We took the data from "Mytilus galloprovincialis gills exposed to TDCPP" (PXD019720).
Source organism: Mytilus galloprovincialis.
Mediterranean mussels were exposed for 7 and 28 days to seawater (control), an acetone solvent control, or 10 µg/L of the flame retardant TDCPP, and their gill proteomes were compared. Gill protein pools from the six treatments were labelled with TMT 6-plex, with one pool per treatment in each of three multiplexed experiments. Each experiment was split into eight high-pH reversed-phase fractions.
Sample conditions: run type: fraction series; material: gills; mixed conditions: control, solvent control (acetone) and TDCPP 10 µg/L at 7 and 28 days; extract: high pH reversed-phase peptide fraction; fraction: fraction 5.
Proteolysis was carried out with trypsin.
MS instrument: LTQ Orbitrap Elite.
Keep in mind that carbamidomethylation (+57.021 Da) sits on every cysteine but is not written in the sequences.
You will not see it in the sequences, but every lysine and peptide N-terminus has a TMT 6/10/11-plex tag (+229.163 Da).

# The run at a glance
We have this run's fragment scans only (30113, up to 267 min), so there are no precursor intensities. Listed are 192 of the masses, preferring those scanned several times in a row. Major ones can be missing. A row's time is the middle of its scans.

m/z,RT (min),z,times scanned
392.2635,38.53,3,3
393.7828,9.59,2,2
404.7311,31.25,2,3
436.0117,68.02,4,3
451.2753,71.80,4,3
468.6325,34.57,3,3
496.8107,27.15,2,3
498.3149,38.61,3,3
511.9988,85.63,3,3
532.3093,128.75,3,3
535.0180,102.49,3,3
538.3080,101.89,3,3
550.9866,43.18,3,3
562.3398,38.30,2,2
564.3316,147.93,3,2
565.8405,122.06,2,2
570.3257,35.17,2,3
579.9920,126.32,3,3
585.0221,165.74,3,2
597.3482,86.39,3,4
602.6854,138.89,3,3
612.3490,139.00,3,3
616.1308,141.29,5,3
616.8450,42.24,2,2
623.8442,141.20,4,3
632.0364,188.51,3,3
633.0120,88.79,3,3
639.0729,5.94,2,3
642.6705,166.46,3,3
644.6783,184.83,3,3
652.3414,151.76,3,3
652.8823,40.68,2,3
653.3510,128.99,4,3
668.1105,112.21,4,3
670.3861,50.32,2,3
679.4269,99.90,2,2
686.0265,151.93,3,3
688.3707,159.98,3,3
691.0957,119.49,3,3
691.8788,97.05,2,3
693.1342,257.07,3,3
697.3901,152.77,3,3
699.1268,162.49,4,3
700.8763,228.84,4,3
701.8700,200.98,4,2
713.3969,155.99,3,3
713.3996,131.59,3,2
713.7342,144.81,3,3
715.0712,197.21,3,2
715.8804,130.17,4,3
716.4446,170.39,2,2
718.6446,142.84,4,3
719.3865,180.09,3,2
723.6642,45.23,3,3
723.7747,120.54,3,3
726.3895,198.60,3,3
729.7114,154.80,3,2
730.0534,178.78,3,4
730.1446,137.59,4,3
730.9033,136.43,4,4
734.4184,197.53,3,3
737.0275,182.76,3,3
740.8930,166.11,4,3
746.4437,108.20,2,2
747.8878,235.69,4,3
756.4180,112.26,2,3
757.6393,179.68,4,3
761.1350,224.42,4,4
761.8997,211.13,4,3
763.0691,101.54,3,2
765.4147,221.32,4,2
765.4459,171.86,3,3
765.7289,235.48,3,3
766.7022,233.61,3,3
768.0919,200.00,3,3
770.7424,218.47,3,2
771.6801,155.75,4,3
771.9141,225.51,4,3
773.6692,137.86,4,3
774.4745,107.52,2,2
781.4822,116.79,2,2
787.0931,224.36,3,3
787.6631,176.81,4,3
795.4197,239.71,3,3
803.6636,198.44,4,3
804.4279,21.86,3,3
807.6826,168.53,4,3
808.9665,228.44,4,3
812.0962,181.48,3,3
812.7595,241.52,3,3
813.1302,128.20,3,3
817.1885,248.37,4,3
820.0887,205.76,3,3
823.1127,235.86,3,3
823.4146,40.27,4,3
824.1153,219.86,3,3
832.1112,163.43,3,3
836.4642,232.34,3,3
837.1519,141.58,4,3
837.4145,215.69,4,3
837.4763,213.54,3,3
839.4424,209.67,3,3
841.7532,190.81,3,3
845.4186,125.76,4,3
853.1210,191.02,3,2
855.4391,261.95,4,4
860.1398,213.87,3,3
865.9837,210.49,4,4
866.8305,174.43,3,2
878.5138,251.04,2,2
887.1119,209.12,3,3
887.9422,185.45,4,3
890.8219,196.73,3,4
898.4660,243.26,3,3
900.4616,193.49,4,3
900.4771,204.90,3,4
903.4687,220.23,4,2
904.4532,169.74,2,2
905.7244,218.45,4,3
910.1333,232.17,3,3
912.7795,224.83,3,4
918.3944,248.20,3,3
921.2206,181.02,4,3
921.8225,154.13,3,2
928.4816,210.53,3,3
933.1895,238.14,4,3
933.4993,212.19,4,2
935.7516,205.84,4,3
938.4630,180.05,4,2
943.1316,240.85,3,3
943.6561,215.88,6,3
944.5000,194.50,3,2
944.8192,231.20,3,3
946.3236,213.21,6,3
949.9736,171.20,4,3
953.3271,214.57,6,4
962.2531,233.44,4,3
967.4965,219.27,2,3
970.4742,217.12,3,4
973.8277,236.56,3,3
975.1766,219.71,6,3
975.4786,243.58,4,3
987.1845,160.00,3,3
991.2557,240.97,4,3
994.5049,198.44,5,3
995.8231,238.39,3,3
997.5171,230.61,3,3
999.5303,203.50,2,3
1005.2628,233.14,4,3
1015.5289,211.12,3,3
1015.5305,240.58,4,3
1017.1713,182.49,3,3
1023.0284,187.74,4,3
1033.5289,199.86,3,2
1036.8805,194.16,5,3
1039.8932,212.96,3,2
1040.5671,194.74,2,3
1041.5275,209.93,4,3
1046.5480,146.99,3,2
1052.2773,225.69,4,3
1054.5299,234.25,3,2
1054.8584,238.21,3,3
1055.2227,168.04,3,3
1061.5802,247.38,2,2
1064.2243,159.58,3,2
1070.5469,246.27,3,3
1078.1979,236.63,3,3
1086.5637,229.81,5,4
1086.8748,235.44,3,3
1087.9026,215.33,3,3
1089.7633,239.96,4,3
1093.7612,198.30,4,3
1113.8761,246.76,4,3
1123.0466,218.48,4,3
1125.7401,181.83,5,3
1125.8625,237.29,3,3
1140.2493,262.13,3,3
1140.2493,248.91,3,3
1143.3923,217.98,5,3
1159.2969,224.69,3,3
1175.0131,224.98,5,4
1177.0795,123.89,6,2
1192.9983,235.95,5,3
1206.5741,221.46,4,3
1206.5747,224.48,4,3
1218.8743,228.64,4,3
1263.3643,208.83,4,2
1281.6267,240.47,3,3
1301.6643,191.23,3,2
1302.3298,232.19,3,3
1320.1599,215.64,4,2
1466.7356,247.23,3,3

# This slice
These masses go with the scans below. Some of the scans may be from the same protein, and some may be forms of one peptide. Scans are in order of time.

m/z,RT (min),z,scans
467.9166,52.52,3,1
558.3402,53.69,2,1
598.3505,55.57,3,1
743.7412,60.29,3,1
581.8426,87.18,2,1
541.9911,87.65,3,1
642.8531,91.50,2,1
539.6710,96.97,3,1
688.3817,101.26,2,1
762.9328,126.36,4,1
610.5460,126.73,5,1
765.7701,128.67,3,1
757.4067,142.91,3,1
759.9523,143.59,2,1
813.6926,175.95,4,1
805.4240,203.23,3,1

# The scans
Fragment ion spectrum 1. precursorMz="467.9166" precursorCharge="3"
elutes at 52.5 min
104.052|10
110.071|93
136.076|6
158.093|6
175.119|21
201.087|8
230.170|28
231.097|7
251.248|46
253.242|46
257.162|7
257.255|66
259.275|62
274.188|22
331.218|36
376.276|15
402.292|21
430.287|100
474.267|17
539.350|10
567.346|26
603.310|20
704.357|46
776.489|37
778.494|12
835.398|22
Possible peptides: {"TVHMTEAEVR": "99%"}
Source protein: Serine/threonine-protein phosphatase (MGAL_10B005613, A0A8B6HED3)
Labelled peaks: [(430.287, "b2"), (110.071, "immonium H"), (704.357, "y6"), (331.218, "b1"), (230.170, "whole tag"), (567.346, "b3"), (274.188, "y2"), (835.398, "y7"), (402.292, "a2"), (175.119, "y1"), (603.310, "y5"), (474.267, "y4"), (539.350, "a3"), (104.052, "immonium M"), (201.087, "int. EA"), (257.162, "y2-NH3"), (231.097, "int. TE"), (158.093, "y1-NH3")]

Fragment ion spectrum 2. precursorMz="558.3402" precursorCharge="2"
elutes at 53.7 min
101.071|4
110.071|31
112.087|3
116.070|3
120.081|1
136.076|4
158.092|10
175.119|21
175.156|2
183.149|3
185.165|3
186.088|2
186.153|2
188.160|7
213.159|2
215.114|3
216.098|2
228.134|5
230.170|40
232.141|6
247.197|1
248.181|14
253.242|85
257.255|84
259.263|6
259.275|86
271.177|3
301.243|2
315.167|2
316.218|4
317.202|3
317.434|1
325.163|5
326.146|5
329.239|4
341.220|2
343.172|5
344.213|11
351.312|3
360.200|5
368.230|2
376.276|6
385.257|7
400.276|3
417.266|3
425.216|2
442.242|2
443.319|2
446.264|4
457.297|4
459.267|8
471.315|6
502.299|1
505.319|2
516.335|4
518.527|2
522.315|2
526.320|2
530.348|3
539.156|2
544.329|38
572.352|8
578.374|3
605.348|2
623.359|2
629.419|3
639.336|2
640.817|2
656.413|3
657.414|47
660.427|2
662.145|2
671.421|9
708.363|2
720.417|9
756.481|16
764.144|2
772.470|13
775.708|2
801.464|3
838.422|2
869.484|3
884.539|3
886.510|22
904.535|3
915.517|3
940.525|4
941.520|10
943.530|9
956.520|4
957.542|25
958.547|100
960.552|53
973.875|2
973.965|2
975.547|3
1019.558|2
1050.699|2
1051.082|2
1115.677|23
Possible peptides: {"NTVIVQGR": "99%"}
Source protein: Large subunit ribosomal protein L18e (MGAL_10B006662, A0A8B6FZD9)
Labelled peaks: [(657.414, "b4"), (230.170, "whole tag"), (544.329, "b3"), (1115.677, "prec"), (175.119, "y1"), (756.481, "b5"), (772.470, "y7"), (344.213, "b1"), (158.092, "y1-NH3"), (671.421, "y6"), (572.352, "y5"), (459.267, "y4"), (232.141, "y2"), (360.200, "y3"), (343.172, "y3-NH3"), (316.218, "a1"), (101.071, "immonium Q"), (516.335, "a3"), (417.266, "a2"), (215.114, "y2-NH3"), (629.419, "a4"), (112.087, "immonium R-NH3"), (884.539, "b6"), (341.220, "int. IVQ"), (526.320, "b3-H2O"), (442.242, "y4-NH3")]

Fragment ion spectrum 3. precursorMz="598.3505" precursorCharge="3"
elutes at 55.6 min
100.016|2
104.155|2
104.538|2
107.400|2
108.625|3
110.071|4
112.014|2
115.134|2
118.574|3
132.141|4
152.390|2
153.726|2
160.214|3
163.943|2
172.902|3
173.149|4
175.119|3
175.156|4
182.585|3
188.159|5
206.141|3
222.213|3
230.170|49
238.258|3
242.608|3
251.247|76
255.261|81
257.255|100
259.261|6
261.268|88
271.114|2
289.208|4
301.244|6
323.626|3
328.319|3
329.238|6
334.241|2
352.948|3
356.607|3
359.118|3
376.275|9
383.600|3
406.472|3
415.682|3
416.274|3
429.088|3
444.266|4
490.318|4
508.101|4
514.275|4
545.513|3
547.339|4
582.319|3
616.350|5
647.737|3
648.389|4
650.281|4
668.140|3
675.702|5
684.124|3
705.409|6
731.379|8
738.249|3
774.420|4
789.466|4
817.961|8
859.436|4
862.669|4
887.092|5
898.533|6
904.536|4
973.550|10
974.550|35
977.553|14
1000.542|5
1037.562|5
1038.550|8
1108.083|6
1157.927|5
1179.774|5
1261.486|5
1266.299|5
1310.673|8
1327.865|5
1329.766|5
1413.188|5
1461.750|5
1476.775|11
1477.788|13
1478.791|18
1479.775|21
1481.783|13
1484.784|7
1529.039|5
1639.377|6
Possible peptides: {"VSAEDKGTGNK": "90%"}
Source protein: Endoplasmic reticulum chaperone BIP (MGAL_10B043700, A0A8B6DZ82)
Labelled peaks: [(230.170, "whole tag"), (376.275, "y1"), (731.379, "b5"), (705.409, "y5"), (329.238, "b1"), (301.244, "a1"), (616.350, "b4"), (648.389, "y4"), (547.339, "y3"), (490.318, "y2"), (416.274, "b2")]

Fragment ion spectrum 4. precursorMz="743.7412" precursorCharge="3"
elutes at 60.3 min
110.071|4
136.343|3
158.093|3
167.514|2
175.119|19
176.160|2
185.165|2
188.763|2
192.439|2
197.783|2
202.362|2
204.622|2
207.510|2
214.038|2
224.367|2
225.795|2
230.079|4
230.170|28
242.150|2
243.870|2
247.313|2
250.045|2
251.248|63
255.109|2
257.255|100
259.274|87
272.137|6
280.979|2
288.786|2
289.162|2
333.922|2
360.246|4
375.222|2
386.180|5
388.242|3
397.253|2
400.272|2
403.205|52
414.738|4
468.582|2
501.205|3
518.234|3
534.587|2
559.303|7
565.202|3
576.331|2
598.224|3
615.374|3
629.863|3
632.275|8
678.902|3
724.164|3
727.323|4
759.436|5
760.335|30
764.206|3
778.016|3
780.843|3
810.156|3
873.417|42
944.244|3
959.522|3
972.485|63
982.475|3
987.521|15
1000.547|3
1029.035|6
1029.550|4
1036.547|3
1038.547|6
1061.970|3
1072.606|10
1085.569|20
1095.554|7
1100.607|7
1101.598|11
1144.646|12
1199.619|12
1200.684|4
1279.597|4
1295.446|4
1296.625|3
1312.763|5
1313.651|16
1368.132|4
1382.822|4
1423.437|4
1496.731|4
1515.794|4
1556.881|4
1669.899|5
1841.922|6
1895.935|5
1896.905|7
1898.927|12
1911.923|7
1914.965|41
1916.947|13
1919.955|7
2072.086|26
Possible peptides: {"GTGNKNNIVIQNDNNR": "99%"}
Source protein: Endoplasmic reticulum chaperone BIP (MGAL_10B043700, A0A8B6DZ82)
Labelled peaks: [(972.485, "y8"), (403.205, "y3"), (873.417, "y7"), (760.335, "y6"), (230.170, "whole tag"), (1085.569, "y9"), (175.119, "y1"), (1313.651, "y11"), (1144.646, "b7"), (1199.619, "y10"), (632.275, "y5"), (559.303, "b4"), (272.137, "y2-NH3"), (386.180, "y3-NH3"), (360.246, "a2"), (518.234, "y4"), (158.093, "y1-NH3"), (1296.625, "y11-NH3"), (678.902, "b9^2"), (501.205, "y4-NH3"), (388.242, "b2"), (289.162, "y2")]

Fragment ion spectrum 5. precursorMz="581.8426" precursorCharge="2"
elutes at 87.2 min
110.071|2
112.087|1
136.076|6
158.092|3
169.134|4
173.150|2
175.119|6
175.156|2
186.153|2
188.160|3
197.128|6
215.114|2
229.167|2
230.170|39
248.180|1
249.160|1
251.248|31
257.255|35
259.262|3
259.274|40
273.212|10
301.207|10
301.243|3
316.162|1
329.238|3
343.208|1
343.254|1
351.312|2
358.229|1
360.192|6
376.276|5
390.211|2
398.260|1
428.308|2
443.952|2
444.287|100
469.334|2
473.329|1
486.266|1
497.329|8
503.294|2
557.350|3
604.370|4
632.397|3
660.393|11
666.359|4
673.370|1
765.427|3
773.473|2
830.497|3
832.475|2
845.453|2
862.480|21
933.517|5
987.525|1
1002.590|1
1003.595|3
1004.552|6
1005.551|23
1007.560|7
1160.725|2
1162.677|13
Possible peptides: {"APVYLGTGR": "99%"}
Source protein: Signal peptidase complex subunit 3 (MGAL_10B076934, A0A8B6FDM2)
Labelled peaks: [(230.170, "whole tag"), (862.480, "y8"), (1162.677, "prec"), (660.393, "b4"), (273.212, "a1"), (301.207, "b1"), (497.329, "b3"), (175.119, "y1"), (136.076, "immonium Y"), (360.192, "int. PVY"), (666.359, "y6"), (765.427, "y7"), (158.092, "y1-NH3"), (830.497, "b6"), (632.397, "a4"), (845.453, "y8-NH3"), (469.334, "a3"), (390.211, "y4"), (773.473, "b5"), (215.114, "y2-NH3"), (503.294, "y5"), (398.260, "b2"), (316.162, "y3-NH3"), (112.087, "immonium R-NH3"), (486.266, "y5-NH3")]

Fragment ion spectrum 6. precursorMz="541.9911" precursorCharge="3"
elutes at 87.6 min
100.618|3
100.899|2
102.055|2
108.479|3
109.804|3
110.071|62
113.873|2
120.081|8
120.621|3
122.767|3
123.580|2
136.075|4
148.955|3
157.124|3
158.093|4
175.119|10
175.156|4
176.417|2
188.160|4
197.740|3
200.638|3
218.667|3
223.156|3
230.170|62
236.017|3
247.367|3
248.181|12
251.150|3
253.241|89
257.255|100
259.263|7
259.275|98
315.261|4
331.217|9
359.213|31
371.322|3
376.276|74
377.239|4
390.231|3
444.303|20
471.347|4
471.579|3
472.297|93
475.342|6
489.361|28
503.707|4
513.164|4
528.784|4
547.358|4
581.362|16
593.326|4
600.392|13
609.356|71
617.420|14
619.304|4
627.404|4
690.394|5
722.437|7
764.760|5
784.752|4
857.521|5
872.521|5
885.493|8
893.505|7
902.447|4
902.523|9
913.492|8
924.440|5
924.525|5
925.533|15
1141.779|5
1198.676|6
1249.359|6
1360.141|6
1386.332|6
Possible peptides: {"ELHLGNNQLK": "99%"}
Source protein: Disease resistance R13L4/SHOC-2-like LRR domain-containing protein (MGAL_10B024349, A0A8B6CF87)
Labelled peaks: [(472.297, "b2"), (376.276, "y1"), (609.356, "b3"), (230.170, "whole tag"), (110.071, "immonium H"), (359.213, "b1"), (489.361, "y2"), (444.303, "a2"), (581.362, "a3"), (617.420, "y3"), (600.392, "y3-NH3"), (331.217, "a1"), (902.523, "y6"), (885.493, "y6-NH3"), (722.437, "b4"), (893.505, "b6"), (471.347, "y2-H2O"), (390.231, "b5^2"), (251.150, "int. LH"), (223.156, "int. LH-CO"), (102.055, "immonium E")]

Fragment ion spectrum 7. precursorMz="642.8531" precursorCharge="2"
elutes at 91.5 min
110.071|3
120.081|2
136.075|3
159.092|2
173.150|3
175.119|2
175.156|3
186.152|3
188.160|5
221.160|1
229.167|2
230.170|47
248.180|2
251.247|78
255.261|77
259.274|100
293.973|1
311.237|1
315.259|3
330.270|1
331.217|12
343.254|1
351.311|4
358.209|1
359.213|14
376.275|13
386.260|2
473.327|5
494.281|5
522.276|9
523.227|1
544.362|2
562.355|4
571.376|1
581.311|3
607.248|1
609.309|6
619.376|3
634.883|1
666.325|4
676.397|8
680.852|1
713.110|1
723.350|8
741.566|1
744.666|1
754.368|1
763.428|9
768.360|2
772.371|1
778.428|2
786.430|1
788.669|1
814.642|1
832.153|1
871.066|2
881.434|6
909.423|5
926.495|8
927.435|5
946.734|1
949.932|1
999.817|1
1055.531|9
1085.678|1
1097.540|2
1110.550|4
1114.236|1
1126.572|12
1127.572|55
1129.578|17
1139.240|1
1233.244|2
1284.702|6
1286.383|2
Possible peptides: {"EYSGGWK": "99%"}
Source protein: MORN repeat-containing protein 3 (MGAL_10B066686, A0A8B6D6L8)
Labelled peaks: [(230.170, "whole tag"), (359.213, "b1"), (376.275, "y1"), (331.217, "a1"), (763.428, "y5"), (522.276, "b2"), (926.495, "y6"), (723.350, "b5"), (676.397, "y4"), (881.434, "a6"), (1284.702, "prec"), (609.309, "b3"), (494.281, "a2"), (909.423, "b6"), (562.355, "y2"), (666.325, "b4"), (581.311, "a3"), (619.376, "y3"), (136.075, "immonium Y"), (159.092, "immonium W")]

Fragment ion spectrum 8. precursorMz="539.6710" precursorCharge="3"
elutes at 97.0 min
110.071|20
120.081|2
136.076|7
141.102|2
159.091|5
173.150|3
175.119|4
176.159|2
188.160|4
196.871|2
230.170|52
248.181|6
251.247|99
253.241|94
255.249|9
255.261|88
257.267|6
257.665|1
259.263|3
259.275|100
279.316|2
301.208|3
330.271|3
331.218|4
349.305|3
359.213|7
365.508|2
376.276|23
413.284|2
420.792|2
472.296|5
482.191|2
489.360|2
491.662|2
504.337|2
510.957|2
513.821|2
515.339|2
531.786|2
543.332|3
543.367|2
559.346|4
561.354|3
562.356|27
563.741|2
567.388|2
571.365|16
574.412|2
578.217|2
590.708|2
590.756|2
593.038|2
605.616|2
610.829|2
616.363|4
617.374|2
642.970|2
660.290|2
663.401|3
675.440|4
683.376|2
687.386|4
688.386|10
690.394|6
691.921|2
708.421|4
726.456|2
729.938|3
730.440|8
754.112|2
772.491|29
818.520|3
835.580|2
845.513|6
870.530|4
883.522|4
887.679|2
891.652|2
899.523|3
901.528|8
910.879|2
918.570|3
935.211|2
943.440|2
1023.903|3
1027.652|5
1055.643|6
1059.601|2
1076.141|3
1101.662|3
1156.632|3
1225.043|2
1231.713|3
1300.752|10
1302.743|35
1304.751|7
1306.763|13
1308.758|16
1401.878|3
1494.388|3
Possible peptides: {"EKEPLWK": "90%"}
Source protein: MORN repeat-containing protein 3 (MGAL_10B066686, A0A8B6D6L8)
Labelled peaks: [(230.170, "whole tag"), (772.491, "y4"), (562.356, "y2"), (376.276, "y1"), (901.528, "y5"), (359.213, "b1"), (845.513, "b3"), (1055.643, "b5"), (1027.652, "a5"), (159.091, "immonium W"), (331.218, "a1"), (675.440, "y3"), (883.522, "y5-H2O")]

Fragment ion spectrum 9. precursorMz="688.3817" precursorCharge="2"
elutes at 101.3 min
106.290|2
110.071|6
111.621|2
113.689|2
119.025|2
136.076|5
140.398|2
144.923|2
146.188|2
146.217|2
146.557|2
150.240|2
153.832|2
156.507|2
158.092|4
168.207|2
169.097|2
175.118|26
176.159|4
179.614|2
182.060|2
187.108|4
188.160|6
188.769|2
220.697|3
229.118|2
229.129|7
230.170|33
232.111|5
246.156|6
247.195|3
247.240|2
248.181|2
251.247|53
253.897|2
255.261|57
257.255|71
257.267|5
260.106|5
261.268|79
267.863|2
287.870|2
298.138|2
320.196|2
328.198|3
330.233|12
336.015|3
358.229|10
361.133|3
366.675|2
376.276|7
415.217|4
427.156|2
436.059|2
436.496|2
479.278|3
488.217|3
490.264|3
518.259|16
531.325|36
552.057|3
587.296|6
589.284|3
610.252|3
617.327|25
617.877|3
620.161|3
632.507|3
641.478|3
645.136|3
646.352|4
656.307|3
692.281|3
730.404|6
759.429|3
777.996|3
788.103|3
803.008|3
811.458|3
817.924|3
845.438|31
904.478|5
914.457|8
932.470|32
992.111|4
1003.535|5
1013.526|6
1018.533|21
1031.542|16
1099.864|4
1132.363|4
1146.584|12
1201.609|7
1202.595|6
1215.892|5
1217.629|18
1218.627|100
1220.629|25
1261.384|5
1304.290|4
Possible peptides: {"QCVIDSVVAR": "99%"}
Source protein: Ras-related protein R-Ras2 (MGAL_10B006939, A0A8B6G4H9)
Labelled peaks: [(531.325, "y5"), (230.170, "whole tag"), (932.470, "b6"), (845.438, "b5"), (175.118, "y1"), (617.327, "b3"), (1018.533, "y9"), (1031.542, "b7"), (518.259, "b2"), (330.233, "a1"), (358.229, "b1"), (914.457, "b6-H2O"), (229.129, "y2-NH3"), (1013.526, "b7-H2O"), (730.404, "b4"), (246.156, "y2"), (904.478, "a6"), (415.217, "int. VIDS"), (158.092, "y1-NH3"), (646.352, "y6"), (490.264, "a2"), (759.429, "y7"), (488.217, "int. CVID"), (328.198, "y3-NH3")]

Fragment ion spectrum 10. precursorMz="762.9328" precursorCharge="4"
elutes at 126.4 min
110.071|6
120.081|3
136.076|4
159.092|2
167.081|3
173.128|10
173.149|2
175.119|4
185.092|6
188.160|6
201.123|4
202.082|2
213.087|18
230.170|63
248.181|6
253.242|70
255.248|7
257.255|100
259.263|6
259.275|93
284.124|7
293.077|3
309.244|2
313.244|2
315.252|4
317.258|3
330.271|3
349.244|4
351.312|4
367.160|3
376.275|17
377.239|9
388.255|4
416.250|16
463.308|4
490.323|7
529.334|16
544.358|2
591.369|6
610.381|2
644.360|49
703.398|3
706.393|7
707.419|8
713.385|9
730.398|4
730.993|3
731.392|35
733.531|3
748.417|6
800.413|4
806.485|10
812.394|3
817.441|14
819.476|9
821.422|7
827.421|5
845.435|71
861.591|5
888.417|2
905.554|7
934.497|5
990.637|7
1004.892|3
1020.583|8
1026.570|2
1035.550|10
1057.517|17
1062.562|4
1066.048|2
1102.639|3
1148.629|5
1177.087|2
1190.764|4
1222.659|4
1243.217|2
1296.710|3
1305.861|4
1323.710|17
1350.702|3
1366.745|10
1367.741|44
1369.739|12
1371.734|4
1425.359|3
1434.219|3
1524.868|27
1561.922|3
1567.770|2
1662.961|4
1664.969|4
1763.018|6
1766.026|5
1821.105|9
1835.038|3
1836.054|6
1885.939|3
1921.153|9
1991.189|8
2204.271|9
Possible peptides: {"WLDSNPDATTEELKEQKK": "99%"}
Source protein: Endoplasmic reticulum chaperone BIP (MGAL_10B043700, A0A8B6DZ82)
Labelled peaks: [(845.435, "b5"), (230.170, "whole tag"), (644.360, "b3"), (731.392, "b4"), (1057.517, "b7"), (376.275, "y1"), (529.334, "b2"), (416.250, "b1"), (817.441, "a5"), (2204.271, "y13"), (713.385, "b4-H2O"), (1921.153, "y10"), (990.637, "y4"), (284.124, "int. PDA"), (861.591, "y3"), (827.421, "b5-H2O"), (388.255, "a1"), (730.993, "y6^2"), (703.398, "a4"), (733.531, "y2"), (1102.639, "y13^2"), (159.092, "immonium W")]

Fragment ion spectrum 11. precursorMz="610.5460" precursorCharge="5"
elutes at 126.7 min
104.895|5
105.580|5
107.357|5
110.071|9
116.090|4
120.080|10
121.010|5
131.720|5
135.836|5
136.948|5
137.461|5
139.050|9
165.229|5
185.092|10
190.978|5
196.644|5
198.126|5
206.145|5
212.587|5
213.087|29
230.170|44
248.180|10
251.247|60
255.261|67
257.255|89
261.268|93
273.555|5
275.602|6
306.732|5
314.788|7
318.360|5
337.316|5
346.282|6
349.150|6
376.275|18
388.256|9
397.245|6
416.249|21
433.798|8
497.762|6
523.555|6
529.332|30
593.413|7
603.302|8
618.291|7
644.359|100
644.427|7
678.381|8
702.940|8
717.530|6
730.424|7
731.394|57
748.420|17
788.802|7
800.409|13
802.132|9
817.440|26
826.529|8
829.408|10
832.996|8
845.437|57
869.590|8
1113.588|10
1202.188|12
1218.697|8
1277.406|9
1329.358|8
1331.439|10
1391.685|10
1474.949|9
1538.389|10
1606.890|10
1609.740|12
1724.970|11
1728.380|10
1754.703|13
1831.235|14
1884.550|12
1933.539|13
The same neutral mass as scan 10, at another charge and at about the same time. Shared peaks include that scan's b1, b2, b3, b4, b5 and y1.
Possible peptides: {"WLDSNPDATTEELKEQKK": "90%"}
Source protein: Endoplasmic reticulum chaperone BIP (MGAL_10B043700, A0A8B6DZ82)
Labelled peaks: [(644.359, "b3"), (731.394, "b4"), (845.437, "b5"), (230.170, "whole tag"), (529.332, "b2"), (817.440, "a5"), (416.249, "b1"), (376.275, "y1"), (388.256, "a1")]

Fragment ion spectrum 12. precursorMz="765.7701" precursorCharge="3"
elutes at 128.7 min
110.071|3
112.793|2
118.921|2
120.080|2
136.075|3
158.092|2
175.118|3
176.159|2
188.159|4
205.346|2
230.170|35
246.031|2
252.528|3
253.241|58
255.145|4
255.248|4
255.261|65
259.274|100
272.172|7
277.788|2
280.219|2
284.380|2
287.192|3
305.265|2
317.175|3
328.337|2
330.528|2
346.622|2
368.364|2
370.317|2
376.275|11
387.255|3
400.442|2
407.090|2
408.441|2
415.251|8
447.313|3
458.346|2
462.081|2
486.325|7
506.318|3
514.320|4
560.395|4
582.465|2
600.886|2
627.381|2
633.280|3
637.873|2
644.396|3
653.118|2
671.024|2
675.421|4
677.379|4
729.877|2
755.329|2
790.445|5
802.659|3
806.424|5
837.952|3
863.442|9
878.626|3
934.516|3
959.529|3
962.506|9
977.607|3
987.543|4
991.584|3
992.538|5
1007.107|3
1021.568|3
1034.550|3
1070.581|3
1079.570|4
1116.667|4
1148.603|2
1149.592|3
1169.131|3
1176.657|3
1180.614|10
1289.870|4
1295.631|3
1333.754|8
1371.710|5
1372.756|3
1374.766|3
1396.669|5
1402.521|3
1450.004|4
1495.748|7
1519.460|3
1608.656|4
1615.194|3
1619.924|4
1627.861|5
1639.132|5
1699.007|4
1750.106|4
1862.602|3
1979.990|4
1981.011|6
Possible peptides: {"GQVYEGVWKDDIAK": "90%"}
Source protein: MORN repeat-containing protein 3 (MGAL_10B066686, A0A8B6D6L8)
Labelled peaks: [(230.170, "whole tag"), (376.275, "y1"), (962.506, "b7"), (863.442, "b6"), (415.251, "b2"), (486.325, "a3"), (790.445, "y5"), (806.424, "b5"), (560.395, "y3"), (514.320, "b3"), (677.379, "b4"), (675.421, "y4"), (136.075, "immonium Y"), (447.313, "y2"), (287.192, "b1"), (934.516, "a7"), (387.255, "a2"), (1148.603, "b8")]

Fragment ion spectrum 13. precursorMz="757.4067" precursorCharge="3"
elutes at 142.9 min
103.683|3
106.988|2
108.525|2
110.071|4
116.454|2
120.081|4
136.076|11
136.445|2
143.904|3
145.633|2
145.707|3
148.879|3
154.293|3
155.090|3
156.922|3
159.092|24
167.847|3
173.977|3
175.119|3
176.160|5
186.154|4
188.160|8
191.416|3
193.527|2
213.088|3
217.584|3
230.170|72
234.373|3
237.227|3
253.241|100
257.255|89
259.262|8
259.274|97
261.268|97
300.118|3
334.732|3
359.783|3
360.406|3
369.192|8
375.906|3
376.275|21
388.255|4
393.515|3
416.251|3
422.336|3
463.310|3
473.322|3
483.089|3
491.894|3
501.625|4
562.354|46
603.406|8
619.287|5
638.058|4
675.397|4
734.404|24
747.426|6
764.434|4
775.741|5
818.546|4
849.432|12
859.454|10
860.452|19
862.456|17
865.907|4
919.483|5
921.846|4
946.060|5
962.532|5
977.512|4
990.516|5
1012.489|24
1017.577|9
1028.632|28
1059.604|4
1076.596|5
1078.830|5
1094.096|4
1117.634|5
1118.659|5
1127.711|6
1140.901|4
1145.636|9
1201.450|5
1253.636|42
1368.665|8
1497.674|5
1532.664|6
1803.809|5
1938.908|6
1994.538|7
Possible peptides: {"WKEN[+0.9840]GAIYDGDWK": "99%"}
Source protein: MORN repeat-containing protein 3 (MGAL_10B066686, A0A8B6D6L8)
Labelled peaks: [(230.170, "whole tag"), (562.354, "y2"), (1253.636, "y9"), (1012.489, "y6"), (159.092, "immonium W"), (734.404, "y4"), (376.275, "y1"), (849.432, "y5"), (136.076, "immonium Y"), (1145.636, "b6"), (1017.577, "b4"), (1368.665, "y10"), (1117.634, "a6"), (388.255, "a1"), (416.251, "b1")]

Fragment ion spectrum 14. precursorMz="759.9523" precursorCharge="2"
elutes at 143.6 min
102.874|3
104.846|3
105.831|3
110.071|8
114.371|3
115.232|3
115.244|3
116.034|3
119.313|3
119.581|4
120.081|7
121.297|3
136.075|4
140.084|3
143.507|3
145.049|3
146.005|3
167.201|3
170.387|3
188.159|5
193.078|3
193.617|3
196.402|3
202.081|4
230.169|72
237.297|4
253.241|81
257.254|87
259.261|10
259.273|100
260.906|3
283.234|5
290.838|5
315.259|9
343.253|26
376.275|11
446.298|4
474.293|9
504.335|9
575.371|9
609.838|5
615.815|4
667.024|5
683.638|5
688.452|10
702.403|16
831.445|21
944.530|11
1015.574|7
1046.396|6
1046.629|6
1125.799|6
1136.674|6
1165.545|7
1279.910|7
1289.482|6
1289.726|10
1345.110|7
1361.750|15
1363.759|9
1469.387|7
Possible peptides: {"LMVEELAQK": "99%"}
Source protein: Uncharacterized protein (MGAL_10B091550, A0A8B6EZJ4)
Labelled peaks: [(230.169, "whole tag"), (343.253, "b1"), (831.445, "b5"), (702.403, "b4"), (944.530, "b6"), (376.275, "y1"), (688.452, "y4"), (474.293, "b2"), (575.371, "y3"), (315.259, "a1"), (504.335, "y2"), (1015.574, "b7"), (446.298, "a2")]

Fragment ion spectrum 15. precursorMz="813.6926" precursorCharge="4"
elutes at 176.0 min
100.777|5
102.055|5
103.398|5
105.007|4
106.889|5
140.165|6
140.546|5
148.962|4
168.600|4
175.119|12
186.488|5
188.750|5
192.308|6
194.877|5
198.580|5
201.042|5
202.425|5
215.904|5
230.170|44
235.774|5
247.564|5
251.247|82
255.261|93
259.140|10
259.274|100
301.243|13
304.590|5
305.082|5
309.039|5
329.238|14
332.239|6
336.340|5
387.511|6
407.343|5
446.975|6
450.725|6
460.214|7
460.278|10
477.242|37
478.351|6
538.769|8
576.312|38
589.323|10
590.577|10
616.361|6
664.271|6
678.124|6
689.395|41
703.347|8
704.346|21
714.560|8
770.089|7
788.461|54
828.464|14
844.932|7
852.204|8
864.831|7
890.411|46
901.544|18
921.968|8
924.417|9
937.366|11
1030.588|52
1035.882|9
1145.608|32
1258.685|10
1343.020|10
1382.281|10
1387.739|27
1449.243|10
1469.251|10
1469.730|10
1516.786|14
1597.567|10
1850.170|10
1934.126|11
Possible peptides: {"VMEDADMKKEEIDEIVLVGGSTR": "99%"}
Source protein: Endoplasmic reticulum chaperone BIP (MGAL_10B043700, A0A8B6DZ82)
Labelled peaks: [(788.461, "y8"), (1030.588, "y10"), (890.411, "b6"), (230.170, "whole tag"), (689.395, "y7"), (576.312, "y6"), (477.242, "y5"), (1145.608, "y11"), (1387.739, "y13"), (704.346, "b4"), (901.544, "y9"), (1516.786, "y14"), (329.238, "b1"), (301.243, "a1"), (175.119, "y1"), (259.140, "y2-NH3"), (1258.685, "y12"), (589.323, "b3"), (460.278, "b2"), (460.214, "y5-NH3"), (102.055, "immonium E")]

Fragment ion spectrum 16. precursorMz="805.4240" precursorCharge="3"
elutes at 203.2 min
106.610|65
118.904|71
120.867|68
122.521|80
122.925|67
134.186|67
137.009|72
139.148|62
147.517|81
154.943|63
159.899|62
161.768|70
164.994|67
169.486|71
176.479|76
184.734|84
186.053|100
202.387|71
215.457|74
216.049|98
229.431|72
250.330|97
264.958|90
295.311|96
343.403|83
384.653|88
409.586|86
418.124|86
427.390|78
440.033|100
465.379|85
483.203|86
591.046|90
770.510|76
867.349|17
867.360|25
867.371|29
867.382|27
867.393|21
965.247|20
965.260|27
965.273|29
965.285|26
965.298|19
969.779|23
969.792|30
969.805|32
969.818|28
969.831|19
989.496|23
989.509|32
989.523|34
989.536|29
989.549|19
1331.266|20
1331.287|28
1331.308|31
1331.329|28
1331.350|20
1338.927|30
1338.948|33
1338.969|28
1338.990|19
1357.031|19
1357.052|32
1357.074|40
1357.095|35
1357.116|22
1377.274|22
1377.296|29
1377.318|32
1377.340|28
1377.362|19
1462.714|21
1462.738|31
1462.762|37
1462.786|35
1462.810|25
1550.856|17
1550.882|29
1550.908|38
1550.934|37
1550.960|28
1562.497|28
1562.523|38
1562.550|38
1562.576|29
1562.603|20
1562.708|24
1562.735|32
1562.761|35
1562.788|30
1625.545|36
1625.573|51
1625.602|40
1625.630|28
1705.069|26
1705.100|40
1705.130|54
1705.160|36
Possible peptides: none found

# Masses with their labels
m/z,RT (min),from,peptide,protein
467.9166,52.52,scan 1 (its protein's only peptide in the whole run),TVHMTEAEVR,Serine/threonine-protein phosphatase (A0A8B6HED3) (rests on one peptide)
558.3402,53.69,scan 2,NTVIVQGR,Large subunit ribosomal protein L18e (A0A8B6FZD9)
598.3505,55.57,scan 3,VSAEDKGTGNK,Endoplasmic reticulum chaperone BIP (A0A8B6DZ82)
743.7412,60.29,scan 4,GTGNKNNIVIQNDNNR,Endoplasmic reticulum chaperone BIP (A0A8B6DZ82)
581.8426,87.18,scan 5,APVYLGTGR,Signal peptidase complex subunit 3 (A0A8B6FDM2)
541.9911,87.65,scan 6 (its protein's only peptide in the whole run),ELHLGNNQLK,Disease resistance R13L4/SHOC-2-like LRR domain-containing protein (A0A8B6CF87) (rests on one peptide)
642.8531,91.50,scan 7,EYSGGWK,MORN repeat-containing protein 3 (A0A8B6D6L8)
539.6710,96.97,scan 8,EKEPLWK,MORN repeat-containing protein 3 (A0A8B6D6L8)
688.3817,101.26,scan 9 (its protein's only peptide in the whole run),QCVIDSVVAR,Ras-related protein R-Ras2 (A0A8B6G4H9) (rests on one peptide)
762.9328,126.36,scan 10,WLDSNPDATTEELKEQKK,Endoplasmic reticulum chaperone BIP (A0A8B6DZ82)
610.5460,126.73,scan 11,WLDSNPDATTEELKEQKK,Endoplasmic reticulum chaperone BIP (A0A8B6DZ82)
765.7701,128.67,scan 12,GQVYEGVWKDDIAK,MORN repeat-containing protein 3 (A0A8B6D6L8)
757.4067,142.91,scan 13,WKEN[+0.9840]GAIYDGDWK,MORN repeat-containing protein 3 (A0A8B6D6L8)
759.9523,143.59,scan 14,LMVEELAQK,Uncharacterized protein (A0A8B6EZJ4)
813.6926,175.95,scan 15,VMEDADMKKEEIDEIVLVGGSTR,Endoplasmic reticulum chaperone BIP (A0A8B6DZ82)
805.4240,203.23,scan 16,unlabelled,-

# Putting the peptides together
- Scans 3, 4, 10, 11 and 15: 4 peptides of Endoplasmic reticulum chaperone BIP (MGAL_10B043700, A0A8B6DZ82). These scans cover residues 395-417, 561-582 and 654-671 of its 712 residues.
- Scans 7, 8, 12 and 13: 4 peptides of MORN repeat-containing protein 3 (MGAL_10B066686, A0A8B6D6L8). These scans cover residues 9-15, 55-67, 89-95 and 180-193 of its 237 residues.